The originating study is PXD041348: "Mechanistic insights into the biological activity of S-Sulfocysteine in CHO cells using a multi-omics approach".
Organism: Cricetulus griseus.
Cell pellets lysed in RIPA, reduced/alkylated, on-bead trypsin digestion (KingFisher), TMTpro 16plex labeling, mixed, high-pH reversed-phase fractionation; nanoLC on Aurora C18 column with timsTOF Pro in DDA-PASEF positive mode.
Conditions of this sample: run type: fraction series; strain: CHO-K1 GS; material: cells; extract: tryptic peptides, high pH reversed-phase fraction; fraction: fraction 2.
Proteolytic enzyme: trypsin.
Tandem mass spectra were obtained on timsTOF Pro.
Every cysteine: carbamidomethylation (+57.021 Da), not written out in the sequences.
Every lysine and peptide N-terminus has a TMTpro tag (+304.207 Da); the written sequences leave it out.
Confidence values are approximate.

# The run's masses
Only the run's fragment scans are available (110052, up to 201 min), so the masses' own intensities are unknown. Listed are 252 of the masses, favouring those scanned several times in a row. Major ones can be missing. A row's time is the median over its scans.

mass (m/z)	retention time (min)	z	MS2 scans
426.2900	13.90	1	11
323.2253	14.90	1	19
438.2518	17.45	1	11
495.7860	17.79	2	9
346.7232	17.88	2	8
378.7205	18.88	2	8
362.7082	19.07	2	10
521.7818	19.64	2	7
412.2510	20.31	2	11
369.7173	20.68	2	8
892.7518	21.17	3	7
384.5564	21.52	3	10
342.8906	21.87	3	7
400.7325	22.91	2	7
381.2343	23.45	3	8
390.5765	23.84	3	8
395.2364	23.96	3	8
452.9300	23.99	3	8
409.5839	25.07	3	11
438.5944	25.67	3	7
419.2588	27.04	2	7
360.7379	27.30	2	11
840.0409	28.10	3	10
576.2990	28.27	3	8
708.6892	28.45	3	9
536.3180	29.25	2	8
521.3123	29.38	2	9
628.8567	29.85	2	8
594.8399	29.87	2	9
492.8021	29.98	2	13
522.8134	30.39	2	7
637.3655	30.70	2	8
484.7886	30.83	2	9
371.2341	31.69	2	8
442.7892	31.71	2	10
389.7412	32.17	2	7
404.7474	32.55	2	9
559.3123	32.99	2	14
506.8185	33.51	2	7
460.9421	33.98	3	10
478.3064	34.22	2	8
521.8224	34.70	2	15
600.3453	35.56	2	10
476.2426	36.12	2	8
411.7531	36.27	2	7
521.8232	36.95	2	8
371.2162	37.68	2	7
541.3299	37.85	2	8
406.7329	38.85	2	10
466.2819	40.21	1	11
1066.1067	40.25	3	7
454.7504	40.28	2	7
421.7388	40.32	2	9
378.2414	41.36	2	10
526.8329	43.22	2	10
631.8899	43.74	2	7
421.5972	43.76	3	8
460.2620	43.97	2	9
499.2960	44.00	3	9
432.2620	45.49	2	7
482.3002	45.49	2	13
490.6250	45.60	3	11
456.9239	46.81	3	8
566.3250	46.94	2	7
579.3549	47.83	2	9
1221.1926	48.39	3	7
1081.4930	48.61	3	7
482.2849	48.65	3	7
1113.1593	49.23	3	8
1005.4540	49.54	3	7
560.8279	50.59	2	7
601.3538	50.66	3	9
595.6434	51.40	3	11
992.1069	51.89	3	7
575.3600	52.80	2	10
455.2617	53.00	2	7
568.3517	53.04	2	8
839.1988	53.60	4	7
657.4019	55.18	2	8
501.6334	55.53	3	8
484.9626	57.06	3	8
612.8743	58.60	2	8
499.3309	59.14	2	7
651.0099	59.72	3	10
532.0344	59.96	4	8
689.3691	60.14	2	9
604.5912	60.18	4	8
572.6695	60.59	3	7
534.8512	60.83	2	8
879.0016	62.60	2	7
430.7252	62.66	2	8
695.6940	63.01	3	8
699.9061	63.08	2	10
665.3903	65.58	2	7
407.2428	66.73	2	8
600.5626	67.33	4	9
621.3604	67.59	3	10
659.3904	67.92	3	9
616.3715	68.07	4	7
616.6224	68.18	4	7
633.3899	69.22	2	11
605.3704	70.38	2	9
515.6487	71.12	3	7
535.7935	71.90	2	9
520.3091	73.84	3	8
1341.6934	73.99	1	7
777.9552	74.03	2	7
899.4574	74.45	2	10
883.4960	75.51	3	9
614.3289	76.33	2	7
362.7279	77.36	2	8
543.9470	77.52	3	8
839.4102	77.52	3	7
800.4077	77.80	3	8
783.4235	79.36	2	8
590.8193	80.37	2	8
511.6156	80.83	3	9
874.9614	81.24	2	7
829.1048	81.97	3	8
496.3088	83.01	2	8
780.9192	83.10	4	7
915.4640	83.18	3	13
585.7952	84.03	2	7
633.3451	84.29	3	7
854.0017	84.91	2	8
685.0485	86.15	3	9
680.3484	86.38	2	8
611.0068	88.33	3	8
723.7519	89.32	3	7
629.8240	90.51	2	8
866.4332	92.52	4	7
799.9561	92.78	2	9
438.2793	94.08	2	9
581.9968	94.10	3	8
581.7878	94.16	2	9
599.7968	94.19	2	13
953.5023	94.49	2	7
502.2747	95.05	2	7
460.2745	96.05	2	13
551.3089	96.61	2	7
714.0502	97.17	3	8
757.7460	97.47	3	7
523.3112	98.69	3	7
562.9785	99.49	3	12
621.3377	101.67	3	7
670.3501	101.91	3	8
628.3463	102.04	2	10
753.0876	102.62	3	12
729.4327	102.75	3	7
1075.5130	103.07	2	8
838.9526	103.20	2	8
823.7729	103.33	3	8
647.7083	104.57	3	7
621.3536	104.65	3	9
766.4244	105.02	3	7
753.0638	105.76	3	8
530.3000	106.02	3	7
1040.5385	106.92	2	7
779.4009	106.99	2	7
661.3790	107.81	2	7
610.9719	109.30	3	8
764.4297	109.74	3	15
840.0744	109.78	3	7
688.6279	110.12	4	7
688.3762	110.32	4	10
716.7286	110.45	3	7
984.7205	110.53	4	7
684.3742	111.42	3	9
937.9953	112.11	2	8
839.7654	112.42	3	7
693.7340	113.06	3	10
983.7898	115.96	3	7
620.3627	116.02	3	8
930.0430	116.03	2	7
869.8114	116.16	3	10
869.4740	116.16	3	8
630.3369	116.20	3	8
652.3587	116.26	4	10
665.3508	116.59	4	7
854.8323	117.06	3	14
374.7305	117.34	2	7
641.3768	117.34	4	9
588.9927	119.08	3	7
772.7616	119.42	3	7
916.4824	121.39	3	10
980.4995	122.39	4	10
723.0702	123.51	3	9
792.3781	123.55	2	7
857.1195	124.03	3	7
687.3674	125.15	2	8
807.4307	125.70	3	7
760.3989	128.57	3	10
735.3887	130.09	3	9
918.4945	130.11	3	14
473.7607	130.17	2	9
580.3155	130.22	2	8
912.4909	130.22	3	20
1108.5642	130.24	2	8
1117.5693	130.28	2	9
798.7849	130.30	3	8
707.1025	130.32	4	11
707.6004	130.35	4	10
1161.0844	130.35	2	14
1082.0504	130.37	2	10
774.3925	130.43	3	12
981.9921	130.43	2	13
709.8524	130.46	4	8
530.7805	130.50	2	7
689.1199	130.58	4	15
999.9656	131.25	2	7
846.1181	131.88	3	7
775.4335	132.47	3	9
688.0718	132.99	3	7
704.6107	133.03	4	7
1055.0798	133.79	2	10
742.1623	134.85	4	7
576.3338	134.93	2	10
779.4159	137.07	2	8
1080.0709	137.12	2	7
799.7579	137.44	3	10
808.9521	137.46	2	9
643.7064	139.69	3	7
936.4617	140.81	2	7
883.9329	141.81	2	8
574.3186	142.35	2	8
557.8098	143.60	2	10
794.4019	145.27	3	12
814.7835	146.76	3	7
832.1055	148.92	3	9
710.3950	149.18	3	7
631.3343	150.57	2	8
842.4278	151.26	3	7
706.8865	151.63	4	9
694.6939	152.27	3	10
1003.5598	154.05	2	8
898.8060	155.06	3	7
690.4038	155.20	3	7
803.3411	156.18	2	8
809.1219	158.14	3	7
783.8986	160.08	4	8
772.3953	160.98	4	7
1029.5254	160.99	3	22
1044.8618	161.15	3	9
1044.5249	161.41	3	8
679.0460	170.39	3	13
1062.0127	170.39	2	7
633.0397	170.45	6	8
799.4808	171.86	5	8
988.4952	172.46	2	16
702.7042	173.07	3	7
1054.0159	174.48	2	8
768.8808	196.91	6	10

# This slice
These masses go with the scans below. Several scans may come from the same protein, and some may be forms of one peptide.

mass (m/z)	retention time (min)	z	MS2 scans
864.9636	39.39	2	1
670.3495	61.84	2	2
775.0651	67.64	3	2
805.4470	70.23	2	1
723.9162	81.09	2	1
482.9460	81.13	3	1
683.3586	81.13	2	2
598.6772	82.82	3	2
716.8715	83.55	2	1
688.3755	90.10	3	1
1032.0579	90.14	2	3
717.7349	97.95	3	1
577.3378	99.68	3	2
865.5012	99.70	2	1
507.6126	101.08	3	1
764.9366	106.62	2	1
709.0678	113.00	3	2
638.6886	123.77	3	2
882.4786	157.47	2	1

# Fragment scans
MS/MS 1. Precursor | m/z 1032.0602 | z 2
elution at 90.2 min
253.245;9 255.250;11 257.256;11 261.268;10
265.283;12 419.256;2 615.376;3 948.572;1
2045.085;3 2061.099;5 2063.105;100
Ions assigned: 948.572 -> y6, 419.256 -> b1, 615.376 -> b3, 2063.105 -> p
Assignment: NPVPCQDPITGEK [90%]

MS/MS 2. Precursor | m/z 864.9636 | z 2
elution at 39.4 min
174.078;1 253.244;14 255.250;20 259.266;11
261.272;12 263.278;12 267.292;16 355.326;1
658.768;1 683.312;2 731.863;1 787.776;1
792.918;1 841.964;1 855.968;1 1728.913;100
Ions assigned: 855.968 -> p-H2O²⁺, 1728.913 -> p
Assignment: TQAEQCQQK [60%]

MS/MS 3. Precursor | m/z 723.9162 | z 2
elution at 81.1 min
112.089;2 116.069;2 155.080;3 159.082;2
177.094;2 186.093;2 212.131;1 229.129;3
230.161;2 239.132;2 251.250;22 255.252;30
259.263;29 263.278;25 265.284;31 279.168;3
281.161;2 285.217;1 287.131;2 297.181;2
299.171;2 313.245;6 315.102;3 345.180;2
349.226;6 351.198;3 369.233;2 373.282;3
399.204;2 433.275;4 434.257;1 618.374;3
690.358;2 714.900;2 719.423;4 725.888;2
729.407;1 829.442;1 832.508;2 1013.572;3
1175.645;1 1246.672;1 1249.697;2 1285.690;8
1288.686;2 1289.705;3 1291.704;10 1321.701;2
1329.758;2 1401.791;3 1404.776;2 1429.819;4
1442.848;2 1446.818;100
Ions assigned: 829.442 -> y8, 1013.572 -> y10, 434.257 -> b1, 618.374 -> b3, 719.423 -> b4, 832.508 -> b5, 1175.645 -> b9, 714.900 -> p-H2O²⁺, 1446.818 -> p
Assignment: EALTLANGTPR [90%]

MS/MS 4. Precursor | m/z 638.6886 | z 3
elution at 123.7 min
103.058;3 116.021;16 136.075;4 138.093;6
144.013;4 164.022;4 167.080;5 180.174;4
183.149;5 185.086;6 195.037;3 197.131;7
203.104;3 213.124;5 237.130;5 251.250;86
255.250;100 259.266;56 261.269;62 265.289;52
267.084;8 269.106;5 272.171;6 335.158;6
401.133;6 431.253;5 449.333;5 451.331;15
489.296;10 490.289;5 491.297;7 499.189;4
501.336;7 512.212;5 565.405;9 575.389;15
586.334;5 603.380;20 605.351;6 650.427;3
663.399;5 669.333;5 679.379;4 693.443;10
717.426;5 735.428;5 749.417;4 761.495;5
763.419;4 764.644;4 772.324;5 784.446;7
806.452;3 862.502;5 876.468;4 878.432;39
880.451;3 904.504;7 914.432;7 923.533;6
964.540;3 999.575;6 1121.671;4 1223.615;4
Ions assigned: 693.443 -> y3, 923.533 -> y5, 490.289 -> b2, 603.380 -> b3, 763.419 -> b4, 878.432 -> b5, 575.389 -> a3
Assignment: GQLCDLTEELK [90%]

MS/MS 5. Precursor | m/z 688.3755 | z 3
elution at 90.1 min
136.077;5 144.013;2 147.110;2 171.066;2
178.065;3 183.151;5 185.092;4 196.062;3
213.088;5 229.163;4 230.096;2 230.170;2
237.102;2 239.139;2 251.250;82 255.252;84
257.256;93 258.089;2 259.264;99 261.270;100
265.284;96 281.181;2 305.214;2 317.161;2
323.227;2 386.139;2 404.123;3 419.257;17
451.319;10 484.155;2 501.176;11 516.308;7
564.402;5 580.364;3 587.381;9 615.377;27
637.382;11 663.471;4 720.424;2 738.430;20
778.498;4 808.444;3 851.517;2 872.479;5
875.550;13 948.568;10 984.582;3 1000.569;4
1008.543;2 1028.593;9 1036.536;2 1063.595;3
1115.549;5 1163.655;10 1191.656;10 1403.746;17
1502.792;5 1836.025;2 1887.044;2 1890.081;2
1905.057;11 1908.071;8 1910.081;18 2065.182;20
The same neutral mass as scan 1, in a different charge state and at about the same time. The peaks in common include scan 1's b1, b3 and y6.
Ions assigned: 451.319 -> y1, 580.364 -> y2, 637.382 -> y3, 738.430 -> y4, 851.517 -> y5, 948.568 -> y6, 1063.595 -> y7, 1191.656 -> y8, 419.257 -> b1, 516.308 -> b2, 615.377 -> b3, 1115.549 -> b7, 720.424 -> y4-H2O, 587.381 -> a3, 305.214 -> tag ion
Assignment: NPVPCQDPITGEK [99%]

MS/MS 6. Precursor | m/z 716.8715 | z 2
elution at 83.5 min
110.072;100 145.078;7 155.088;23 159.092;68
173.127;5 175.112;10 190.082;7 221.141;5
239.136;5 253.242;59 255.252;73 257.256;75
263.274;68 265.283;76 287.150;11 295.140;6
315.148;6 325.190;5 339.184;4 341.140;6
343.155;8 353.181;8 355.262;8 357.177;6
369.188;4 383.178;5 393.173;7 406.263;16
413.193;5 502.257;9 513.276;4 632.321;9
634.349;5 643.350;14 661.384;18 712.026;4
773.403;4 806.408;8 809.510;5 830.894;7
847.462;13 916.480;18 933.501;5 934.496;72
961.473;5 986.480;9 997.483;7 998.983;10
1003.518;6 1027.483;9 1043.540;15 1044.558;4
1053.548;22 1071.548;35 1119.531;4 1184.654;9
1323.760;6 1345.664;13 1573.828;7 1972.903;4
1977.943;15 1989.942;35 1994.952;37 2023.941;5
Ions assigned: 1027.483 -> y9, 406.263 -> b1, 661.384 -> b4, 847.462 -> b5, 934.496 -> b6, 1071.548 -> b7, 643.350 -> b9²⁺, 916.480 -> b6-H2O, 1053.548 -> b7-H2O, 634.349 -> b9-H2O²⁺, 110.072 -> imm H, 159.092 -> imm W
Assignment: TPGTWSHITE [99%]

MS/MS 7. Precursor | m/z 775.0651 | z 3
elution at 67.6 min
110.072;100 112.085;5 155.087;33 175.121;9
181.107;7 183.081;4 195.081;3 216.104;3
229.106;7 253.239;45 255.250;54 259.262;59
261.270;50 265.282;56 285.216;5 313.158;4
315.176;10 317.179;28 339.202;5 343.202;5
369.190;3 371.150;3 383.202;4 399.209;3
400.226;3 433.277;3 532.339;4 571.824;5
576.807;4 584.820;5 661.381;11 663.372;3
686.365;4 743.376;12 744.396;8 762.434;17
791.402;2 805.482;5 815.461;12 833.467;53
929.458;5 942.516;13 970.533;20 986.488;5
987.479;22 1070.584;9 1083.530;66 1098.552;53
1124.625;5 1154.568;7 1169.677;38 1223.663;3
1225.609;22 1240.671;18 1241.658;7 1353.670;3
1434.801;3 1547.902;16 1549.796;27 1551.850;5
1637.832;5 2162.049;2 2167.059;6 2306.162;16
Ions assigned: 175.121 -> y1, 400.226 -> y4, 686.365 -> y7, 743.376 -> y8, 929.458 -> y9, 986.488 -> y10, 1083.530 -> y11, 1154.568 -> y12, 1225.609 -> y13, 1353.670 -> y14, 433.277 -> b2, 532.339 -> b3, 661.381 -> b4, 762.434 -> b5, 833.467 -> b6, 970.533 -> b7, 1240.671 -> b10, 1637.832 -> b14, 383.202 -> y4-NH3, 815.461 -> b6-H2O, 576.807 -> b9-NH3²⁺, 110.072 -> imm H
Assignment: GAVETAHQAAPGWGAQSPGAR [99%]

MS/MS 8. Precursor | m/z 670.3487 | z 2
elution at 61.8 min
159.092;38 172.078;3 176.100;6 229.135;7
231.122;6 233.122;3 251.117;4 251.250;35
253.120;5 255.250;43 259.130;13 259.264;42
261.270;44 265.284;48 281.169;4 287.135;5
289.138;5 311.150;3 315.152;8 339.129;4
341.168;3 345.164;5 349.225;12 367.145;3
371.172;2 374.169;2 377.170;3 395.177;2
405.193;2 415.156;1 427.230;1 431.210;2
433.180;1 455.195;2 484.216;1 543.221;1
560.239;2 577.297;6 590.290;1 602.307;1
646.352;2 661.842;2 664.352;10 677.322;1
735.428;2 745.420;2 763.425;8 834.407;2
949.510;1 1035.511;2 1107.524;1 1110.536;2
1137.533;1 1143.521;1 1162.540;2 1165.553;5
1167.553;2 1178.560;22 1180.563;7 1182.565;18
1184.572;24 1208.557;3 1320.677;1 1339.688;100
Ions assigned: 834.407 -> y7, 664.352 -> b5, 763.425 -> b6, 949.510 -> b7, 287.135 -> y2-NH3, 374.169 -> y3-NH3, 560.239 -> y4-NH3, 646.352 -> b5-H2O, 745.420 -> b6-H2O, 735.428 -> a6, 661.842 -> p-NH3²⁺, 1339.688 -> p, 159.092 -> imm W
Assignment: GGSASVWSER [90%]

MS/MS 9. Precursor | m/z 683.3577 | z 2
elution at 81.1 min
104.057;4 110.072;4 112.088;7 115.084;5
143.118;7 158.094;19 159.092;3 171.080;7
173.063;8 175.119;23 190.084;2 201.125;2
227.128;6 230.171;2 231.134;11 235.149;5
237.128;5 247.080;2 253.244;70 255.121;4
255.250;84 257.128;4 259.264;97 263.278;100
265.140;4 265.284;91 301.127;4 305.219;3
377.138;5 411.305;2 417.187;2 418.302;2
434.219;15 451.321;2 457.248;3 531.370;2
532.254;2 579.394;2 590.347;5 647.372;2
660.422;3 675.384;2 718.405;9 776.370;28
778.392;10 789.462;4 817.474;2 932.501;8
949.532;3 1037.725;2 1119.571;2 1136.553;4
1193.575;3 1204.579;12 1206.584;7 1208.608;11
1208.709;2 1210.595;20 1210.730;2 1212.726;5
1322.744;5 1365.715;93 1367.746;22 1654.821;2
Ions assigned: 175.119 -> y1, 434.219 -> y4, 776.370 -> y8, 590.347 -> b3, 647.372 -> b4, 718.405 -> b5, 817.474 -> b6, 932.501 -> b7, 158.094 -> y1-NH3, 417.187 -> y4-NH3, 1365.715 -> p, 112.088 -> imm R-NH3
Assignment: GLDGAVDMGAR [90%]

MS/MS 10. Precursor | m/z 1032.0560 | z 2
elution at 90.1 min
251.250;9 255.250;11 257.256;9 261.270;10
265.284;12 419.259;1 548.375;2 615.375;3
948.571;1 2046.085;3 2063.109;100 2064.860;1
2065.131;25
Same neutral mass as scan 5, at another charge and at about the same time. Shared peaks include scan 5's b1, b3 and y6.
Ions assigned: 948.571 -> y6, 419.259 -> b1, 615.375 -> b3, 2063.109 -> p
Assignment: NPVPCQDPITGEK [90%]

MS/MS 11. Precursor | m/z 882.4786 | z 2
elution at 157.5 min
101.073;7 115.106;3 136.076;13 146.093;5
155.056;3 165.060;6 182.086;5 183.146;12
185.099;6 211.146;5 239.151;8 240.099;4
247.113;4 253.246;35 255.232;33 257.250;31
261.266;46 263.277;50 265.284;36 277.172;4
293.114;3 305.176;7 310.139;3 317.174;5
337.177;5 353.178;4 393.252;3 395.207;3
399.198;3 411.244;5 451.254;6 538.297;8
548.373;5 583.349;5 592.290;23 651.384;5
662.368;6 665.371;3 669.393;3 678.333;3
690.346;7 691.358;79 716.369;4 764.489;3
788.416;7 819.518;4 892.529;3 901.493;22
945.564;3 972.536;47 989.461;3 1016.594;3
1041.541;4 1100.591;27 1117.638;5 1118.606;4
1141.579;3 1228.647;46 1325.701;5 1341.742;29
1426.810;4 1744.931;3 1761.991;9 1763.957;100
Ions assigned: 310.139 -> y2, 592.290 -> b3, 691.358 -> b4, 788.416 -> b5, 901.493 -> b6, 972.536 -> b7, 1100.591 -> b8, 1228.647 -> b9, 1341.742 -> b10, 293.114 -> y2-NH3, 1763.957 -> p, 538.297 -> internal PLAQQ, 651.384 -> internal PLAQQL, 136.076 -> imm Y
Assignment: DGDVPLAQQLLQY [99%]

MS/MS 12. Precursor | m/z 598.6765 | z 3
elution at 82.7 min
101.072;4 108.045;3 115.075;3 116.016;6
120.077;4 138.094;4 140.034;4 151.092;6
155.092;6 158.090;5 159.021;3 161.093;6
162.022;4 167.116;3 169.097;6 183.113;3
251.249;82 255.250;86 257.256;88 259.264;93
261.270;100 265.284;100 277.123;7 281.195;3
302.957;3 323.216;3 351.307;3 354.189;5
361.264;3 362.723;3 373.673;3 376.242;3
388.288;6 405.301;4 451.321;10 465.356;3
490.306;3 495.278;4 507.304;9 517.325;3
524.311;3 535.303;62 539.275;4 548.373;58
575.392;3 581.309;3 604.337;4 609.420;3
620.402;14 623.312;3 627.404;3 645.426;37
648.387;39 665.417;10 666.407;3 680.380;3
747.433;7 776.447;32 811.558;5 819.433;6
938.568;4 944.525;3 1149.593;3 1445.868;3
Ions assigned: 451.321 -> y1, 548.373 -> y2, 645.426 -> y3, 323.216 -> y3²⁺, 535.303 -> b2, 648.387 -> b3, 776.447 -> b4, 1149.593 -> b7, 507.304 -> a2, 101.072 -> imm Q
Assignment: TEIQVNCPPK [99%]

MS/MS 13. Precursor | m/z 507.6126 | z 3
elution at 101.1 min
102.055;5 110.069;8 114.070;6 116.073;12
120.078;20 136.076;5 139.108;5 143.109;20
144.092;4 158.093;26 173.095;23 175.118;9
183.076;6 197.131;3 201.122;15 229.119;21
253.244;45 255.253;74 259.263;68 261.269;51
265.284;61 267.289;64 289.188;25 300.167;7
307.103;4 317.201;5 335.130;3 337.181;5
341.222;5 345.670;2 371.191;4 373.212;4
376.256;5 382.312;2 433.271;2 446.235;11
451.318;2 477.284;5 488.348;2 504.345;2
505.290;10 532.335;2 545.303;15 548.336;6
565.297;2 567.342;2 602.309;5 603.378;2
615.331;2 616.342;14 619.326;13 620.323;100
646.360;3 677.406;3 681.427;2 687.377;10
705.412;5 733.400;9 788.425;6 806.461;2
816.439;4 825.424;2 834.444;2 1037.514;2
Ions assigned: 175.118 -> y1, 446.235 -> y4, 545.303 -> y5, 616.342 -> y6, 687.377 -> y7, 788.425 -> y8, 376.256 -> b1, 505.290 -> b2, 620.323 -> b3, 733.400 -> b4, 834.444 -> b5, 158.093 -> y1-NH3, 300.167 -> y3-NH3, 602.309 -> b3-H2O, 816.439 -> b5-H2O, 705.412 -> a4, 806.461 -> a5, 371.191 -> internal AAVE, 102.055 -> imm E
Assignment: AEDITAAVEAAR [99%]

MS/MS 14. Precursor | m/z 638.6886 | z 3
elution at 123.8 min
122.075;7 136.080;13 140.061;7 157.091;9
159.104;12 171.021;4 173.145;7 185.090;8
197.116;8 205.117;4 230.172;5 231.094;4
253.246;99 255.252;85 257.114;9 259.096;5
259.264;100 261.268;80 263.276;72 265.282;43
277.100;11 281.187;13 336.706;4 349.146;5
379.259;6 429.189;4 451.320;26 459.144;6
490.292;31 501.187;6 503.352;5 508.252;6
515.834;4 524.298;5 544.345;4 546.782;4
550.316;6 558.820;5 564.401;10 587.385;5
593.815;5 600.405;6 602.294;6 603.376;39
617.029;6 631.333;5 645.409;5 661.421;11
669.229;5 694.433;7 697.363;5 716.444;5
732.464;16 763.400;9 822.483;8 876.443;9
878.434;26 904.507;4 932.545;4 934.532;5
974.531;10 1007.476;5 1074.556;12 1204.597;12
The same precursor as scan 4 and at about the same time. The peaks in common include scan 4's b2, b3 and b5.
Ions assigned: 451.320 -> y1, 564.401 -> y2, 822.483 -> y4, 490.292 -> b2, 603.376 -> b3, 763.400 -> b4, 878.434 -> b5, 1074.556 -> b7-H2O, 1204.597 -> b8-NH3
Assignment: GQLCDLTEELK [99%]

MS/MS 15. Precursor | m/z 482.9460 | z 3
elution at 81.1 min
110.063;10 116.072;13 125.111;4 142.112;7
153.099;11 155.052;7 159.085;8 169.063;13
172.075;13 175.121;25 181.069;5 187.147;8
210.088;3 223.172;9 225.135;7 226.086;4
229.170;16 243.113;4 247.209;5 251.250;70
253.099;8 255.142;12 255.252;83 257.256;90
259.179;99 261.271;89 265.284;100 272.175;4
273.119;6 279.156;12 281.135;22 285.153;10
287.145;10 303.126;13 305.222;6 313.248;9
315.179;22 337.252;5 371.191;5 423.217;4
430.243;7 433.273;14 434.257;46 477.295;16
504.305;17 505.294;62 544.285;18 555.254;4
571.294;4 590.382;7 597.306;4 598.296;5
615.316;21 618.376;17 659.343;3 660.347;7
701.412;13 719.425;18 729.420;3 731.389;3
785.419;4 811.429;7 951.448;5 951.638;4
Same neutral mass as scan 3, at another charge and at about the same time. Recurring here: scan 3's b1, b3 and b4.
Ions assigned: 175.121 -> y1, 272.175 -> y2, 430.243 -> y4, 544.285 -> y5, 615.316 -> y6, 434.257 -> b1, 505.294 -> b2, 618.376 -> b3, 719.425 -> b4, 255.142 -> y2-NH3, 597.306 -> y6-H2O, 598.296 -> y6-NH3, 811.429 -> y8-H2O, 701.412 -> b4-H2O, 477.295 -> a2, 590.382 -> a3, 273.119 -> internal NGT
Assignment: EALTLANGTPR [99%]

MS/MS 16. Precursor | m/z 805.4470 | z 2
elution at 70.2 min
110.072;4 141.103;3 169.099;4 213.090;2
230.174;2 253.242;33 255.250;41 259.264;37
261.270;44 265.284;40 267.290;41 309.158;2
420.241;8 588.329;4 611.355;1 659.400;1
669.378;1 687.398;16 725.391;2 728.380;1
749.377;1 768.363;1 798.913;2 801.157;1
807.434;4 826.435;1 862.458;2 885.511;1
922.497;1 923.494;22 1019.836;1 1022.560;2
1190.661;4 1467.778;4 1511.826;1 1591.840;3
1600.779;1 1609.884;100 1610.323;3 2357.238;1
Ions assigned: 611.355 -> y2, 725.391 -> y4, 826.435 -> y5, 923.494 -> y6, 1022.560 -> y7, 1190.661 -> y9, 420.241 -> b1, 588.329 -> b3, 687.398 -> b4, 885.511 -> b6, 659.400 -> a4, 1609.884 -> p
Assignment: DPAVPTGGCK [90%]

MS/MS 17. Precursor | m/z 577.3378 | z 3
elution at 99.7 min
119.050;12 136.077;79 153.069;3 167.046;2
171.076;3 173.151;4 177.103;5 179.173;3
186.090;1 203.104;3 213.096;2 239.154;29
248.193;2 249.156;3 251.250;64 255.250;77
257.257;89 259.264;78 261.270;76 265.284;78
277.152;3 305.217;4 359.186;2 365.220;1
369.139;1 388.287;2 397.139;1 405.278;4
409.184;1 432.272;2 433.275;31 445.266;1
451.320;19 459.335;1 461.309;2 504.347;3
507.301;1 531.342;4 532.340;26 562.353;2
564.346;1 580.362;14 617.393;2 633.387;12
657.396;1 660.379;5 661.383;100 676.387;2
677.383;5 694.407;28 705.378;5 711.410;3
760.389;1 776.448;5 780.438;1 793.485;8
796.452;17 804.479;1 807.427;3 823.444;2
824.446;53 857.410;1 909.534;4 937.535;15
Ions assigned: 451.320 -> y1, 580.362 -> y2, 694.407 -> y3, 793.485 -> y4, 433.275 -> b1, 532.340 -> b2, 661.383 -> b3, 824.446 -> b4, 937.535 -> b5, 562.353 -> y2-H2O, 676.387 -> y3-H2O, 677.383 -> y3-NH3, 776.448 -> y4-NH3, 445.266 -> y5-NH3²⁺, 807.427 -> b4-NH3, 405.278 -> a1, 504.347 -> a2, 633.387 -> a3, 796.452 -> a4, 909.534 -> a5, 136.077 -> imm Y, 305.217 -> tag ion
Assignment: QVEYLVNEK [99%]

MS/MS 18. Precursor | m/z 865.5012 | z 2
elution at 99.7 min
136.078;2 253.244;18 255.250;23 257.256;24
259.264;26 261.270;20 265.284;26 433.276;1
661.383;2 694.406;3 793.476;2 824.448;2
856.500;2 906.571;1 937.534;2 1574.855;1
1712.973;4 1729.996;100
Same neutral mass as scan 17, at another charge and at about the same time. The peaks in common include scan 17's b1, b3, b4, b5, y3 and y4.
Ions assigned: 694.406 -> y3, 793.476 -> y4, 906.571 -> y5, 433.276 -> b1, 661.383 -> b3, 824.448 -> b4, 937.534 -> b5, 856.500 -> p-H2O²⁺, 1729.996 -> p, 136.078 -> imm Y
Assignment: QVEYLVNEK [90%]

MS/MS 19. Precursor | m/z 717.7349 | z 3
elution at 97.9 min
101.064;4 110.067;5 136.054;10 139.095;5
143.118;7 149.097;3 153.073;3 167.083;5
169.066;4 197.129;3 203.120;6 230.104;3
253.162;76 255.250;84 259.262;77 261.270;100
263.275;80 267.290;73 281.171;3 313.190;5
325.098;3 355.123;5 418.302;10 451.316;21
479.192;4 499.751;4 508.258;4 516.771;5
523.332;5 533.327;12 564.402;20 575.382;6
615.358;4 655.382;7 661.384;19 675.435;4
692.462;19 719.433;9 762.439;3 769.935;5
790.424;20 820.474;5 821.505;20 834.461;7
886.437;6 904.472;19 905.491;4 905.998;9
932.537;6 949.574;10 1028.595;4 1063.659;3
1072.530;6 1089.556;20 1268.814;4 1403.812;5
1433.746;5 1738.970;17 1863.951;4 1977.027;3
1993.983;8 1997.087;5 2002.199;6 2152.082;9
Ions assigned: 451.316 -> y1, 564.402 -> y2, 692.462 -> y3, 821.505 -> y4, 949.574 -> y5, 418.302 -> b1, 533.327 -> b2, 661.384 -> b3, 790.424 -> b4, 904.472 -> b5, 1089.556 -> b7, 675.435 -> y3-NH3, 932.537 -> y5-NH3, 615.358 -> y8-H2O²⁺, 1072.530 -> b7-NH3
Assignment: LDQENQGLQEQLK [99%]

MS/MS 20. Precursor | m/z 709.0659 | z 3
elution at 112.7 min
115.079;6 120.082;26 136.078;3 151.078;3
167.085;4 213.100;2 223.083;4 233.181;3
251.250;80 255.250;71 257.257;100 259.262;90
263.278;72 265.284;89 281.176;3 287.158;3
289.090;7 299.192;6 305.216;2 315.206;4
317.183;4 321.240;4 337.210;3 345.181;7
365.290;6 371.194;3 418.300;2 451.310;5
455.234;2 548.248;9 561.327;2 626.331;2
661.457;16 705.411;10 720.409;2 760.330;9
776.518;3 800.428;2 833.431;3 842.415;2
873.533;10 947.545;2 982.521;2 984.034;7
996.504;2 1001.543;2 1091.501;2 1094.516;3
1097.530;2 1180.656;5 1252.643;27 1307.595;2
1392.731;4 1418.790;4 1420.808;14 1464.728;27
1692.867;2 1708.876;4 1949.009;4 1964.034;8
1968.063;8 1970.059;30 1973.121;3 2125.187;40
Ions assigned: 661.457 -> y3, 873.533 -> y5, 418.300 -> b1, 705.411 -> b4, 1252.643 -> b8, 1464.728 -> b10, 2125.187 -> p, 120.082 -> imm F, 305.216 -> tag ion
Assignment: LTADFREDPDPLK [90%]

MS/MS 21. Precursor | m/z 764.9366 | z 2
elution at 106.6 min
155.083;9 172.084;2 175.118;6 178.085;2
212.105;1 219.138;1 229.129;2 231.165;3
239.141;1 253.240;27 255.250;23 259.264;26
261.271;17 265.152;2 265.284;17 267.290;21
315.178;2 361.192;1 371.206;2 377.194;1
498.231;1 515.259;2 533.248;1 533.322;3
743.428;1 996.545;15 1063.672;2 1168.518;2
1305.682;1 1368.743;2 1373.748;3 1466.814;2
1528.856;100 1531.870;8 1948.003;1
Ions assigned: 175.118 -> y1, 515.259 -> y5, 996.545 -> y10, 533.322 -> b2, 498.231 -> y5-NH3, 1528.856 -> p
Assignment: LDPGLTLGPGER [90%]

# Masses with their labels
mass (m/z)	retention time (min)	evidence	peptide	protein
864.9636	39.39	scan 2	TQAEQCQQK (uncertain)	Kinesin-like protein KIFC1 (Q60443), if the peptide is right
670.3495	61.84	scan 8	GGSASVWSER	Aldh16a1
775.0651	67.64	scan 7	GAVETAHQAAPGWGAQSPGAR	Aldh16a1
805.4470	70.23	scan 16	DPAVPTGGCK	Aldh16a1
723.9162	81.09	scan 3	EALTLANGTPR	Aldh16a1
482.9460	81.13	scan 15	EALTLANGTPR	Aldh16a1
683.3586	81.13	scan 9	GLDGAVDMGAR	Aldh16a1
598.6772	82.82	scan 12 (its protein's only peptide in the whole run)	TEIQVNCPPK	Synaptophysin like 1 (A0A8C2MJ11) (rests on one peptide)
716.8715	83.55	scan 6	TPGTWSHITE	Got1
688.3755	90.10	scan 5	NPVPCQDPITGEK	Aldh16a1
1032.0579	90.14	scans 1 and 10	NPVPCQDPITGEK	Aldh16a1
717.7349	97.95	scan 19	LDQENQGLQEQLK	Kinesin-like protein KIFC1 (Q60443)
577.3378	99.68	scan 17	QVEYLVNEK	Got1
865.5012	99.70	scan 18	QVEYLVNEK	Got1
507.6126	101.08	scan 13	AEDITAAVEAAR	Aldh16a1
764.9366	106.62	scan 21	LDPGLTLGPGER	Kinesin-like protein KIFC1 (Q60443)
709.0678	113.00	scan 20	LTADFREDPDPLK	Got1
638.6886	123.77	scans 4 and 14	GQLCDLTEELK	Kinesin-like protein KIFC1 (Q60443)
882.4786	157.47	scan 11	DGDVPLAQQLLQY	Aldh16a1

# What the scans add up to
- Scans 1, 3, 5, 7, 8, 9, 10, 11, 13, 15 and 16: 8 peptides of Aldehyde dehydrogenase family 16 member A1 (Aldh16a1, G3I000). These scans cover residues 55-67, 76-87, 136-148, 335-345, 414-434, 459-468 and 568-588 of its 802 residues.
- Scans 4, 14, 19 and 21: 3 peptides of Kinesin-like protein KIFC1 (Q60443). These scans cover residues 91-101, 110-122 and 521-532 of its 622 residues. Scan 2 may belong here too.
- Scans 6, 17, 18 and 20: 3 peptides of Aspartate aminotransferase (Got1, G3GZZ0). These scans cover residues 21-33, 347-356 and 370-378 of its 413 residues.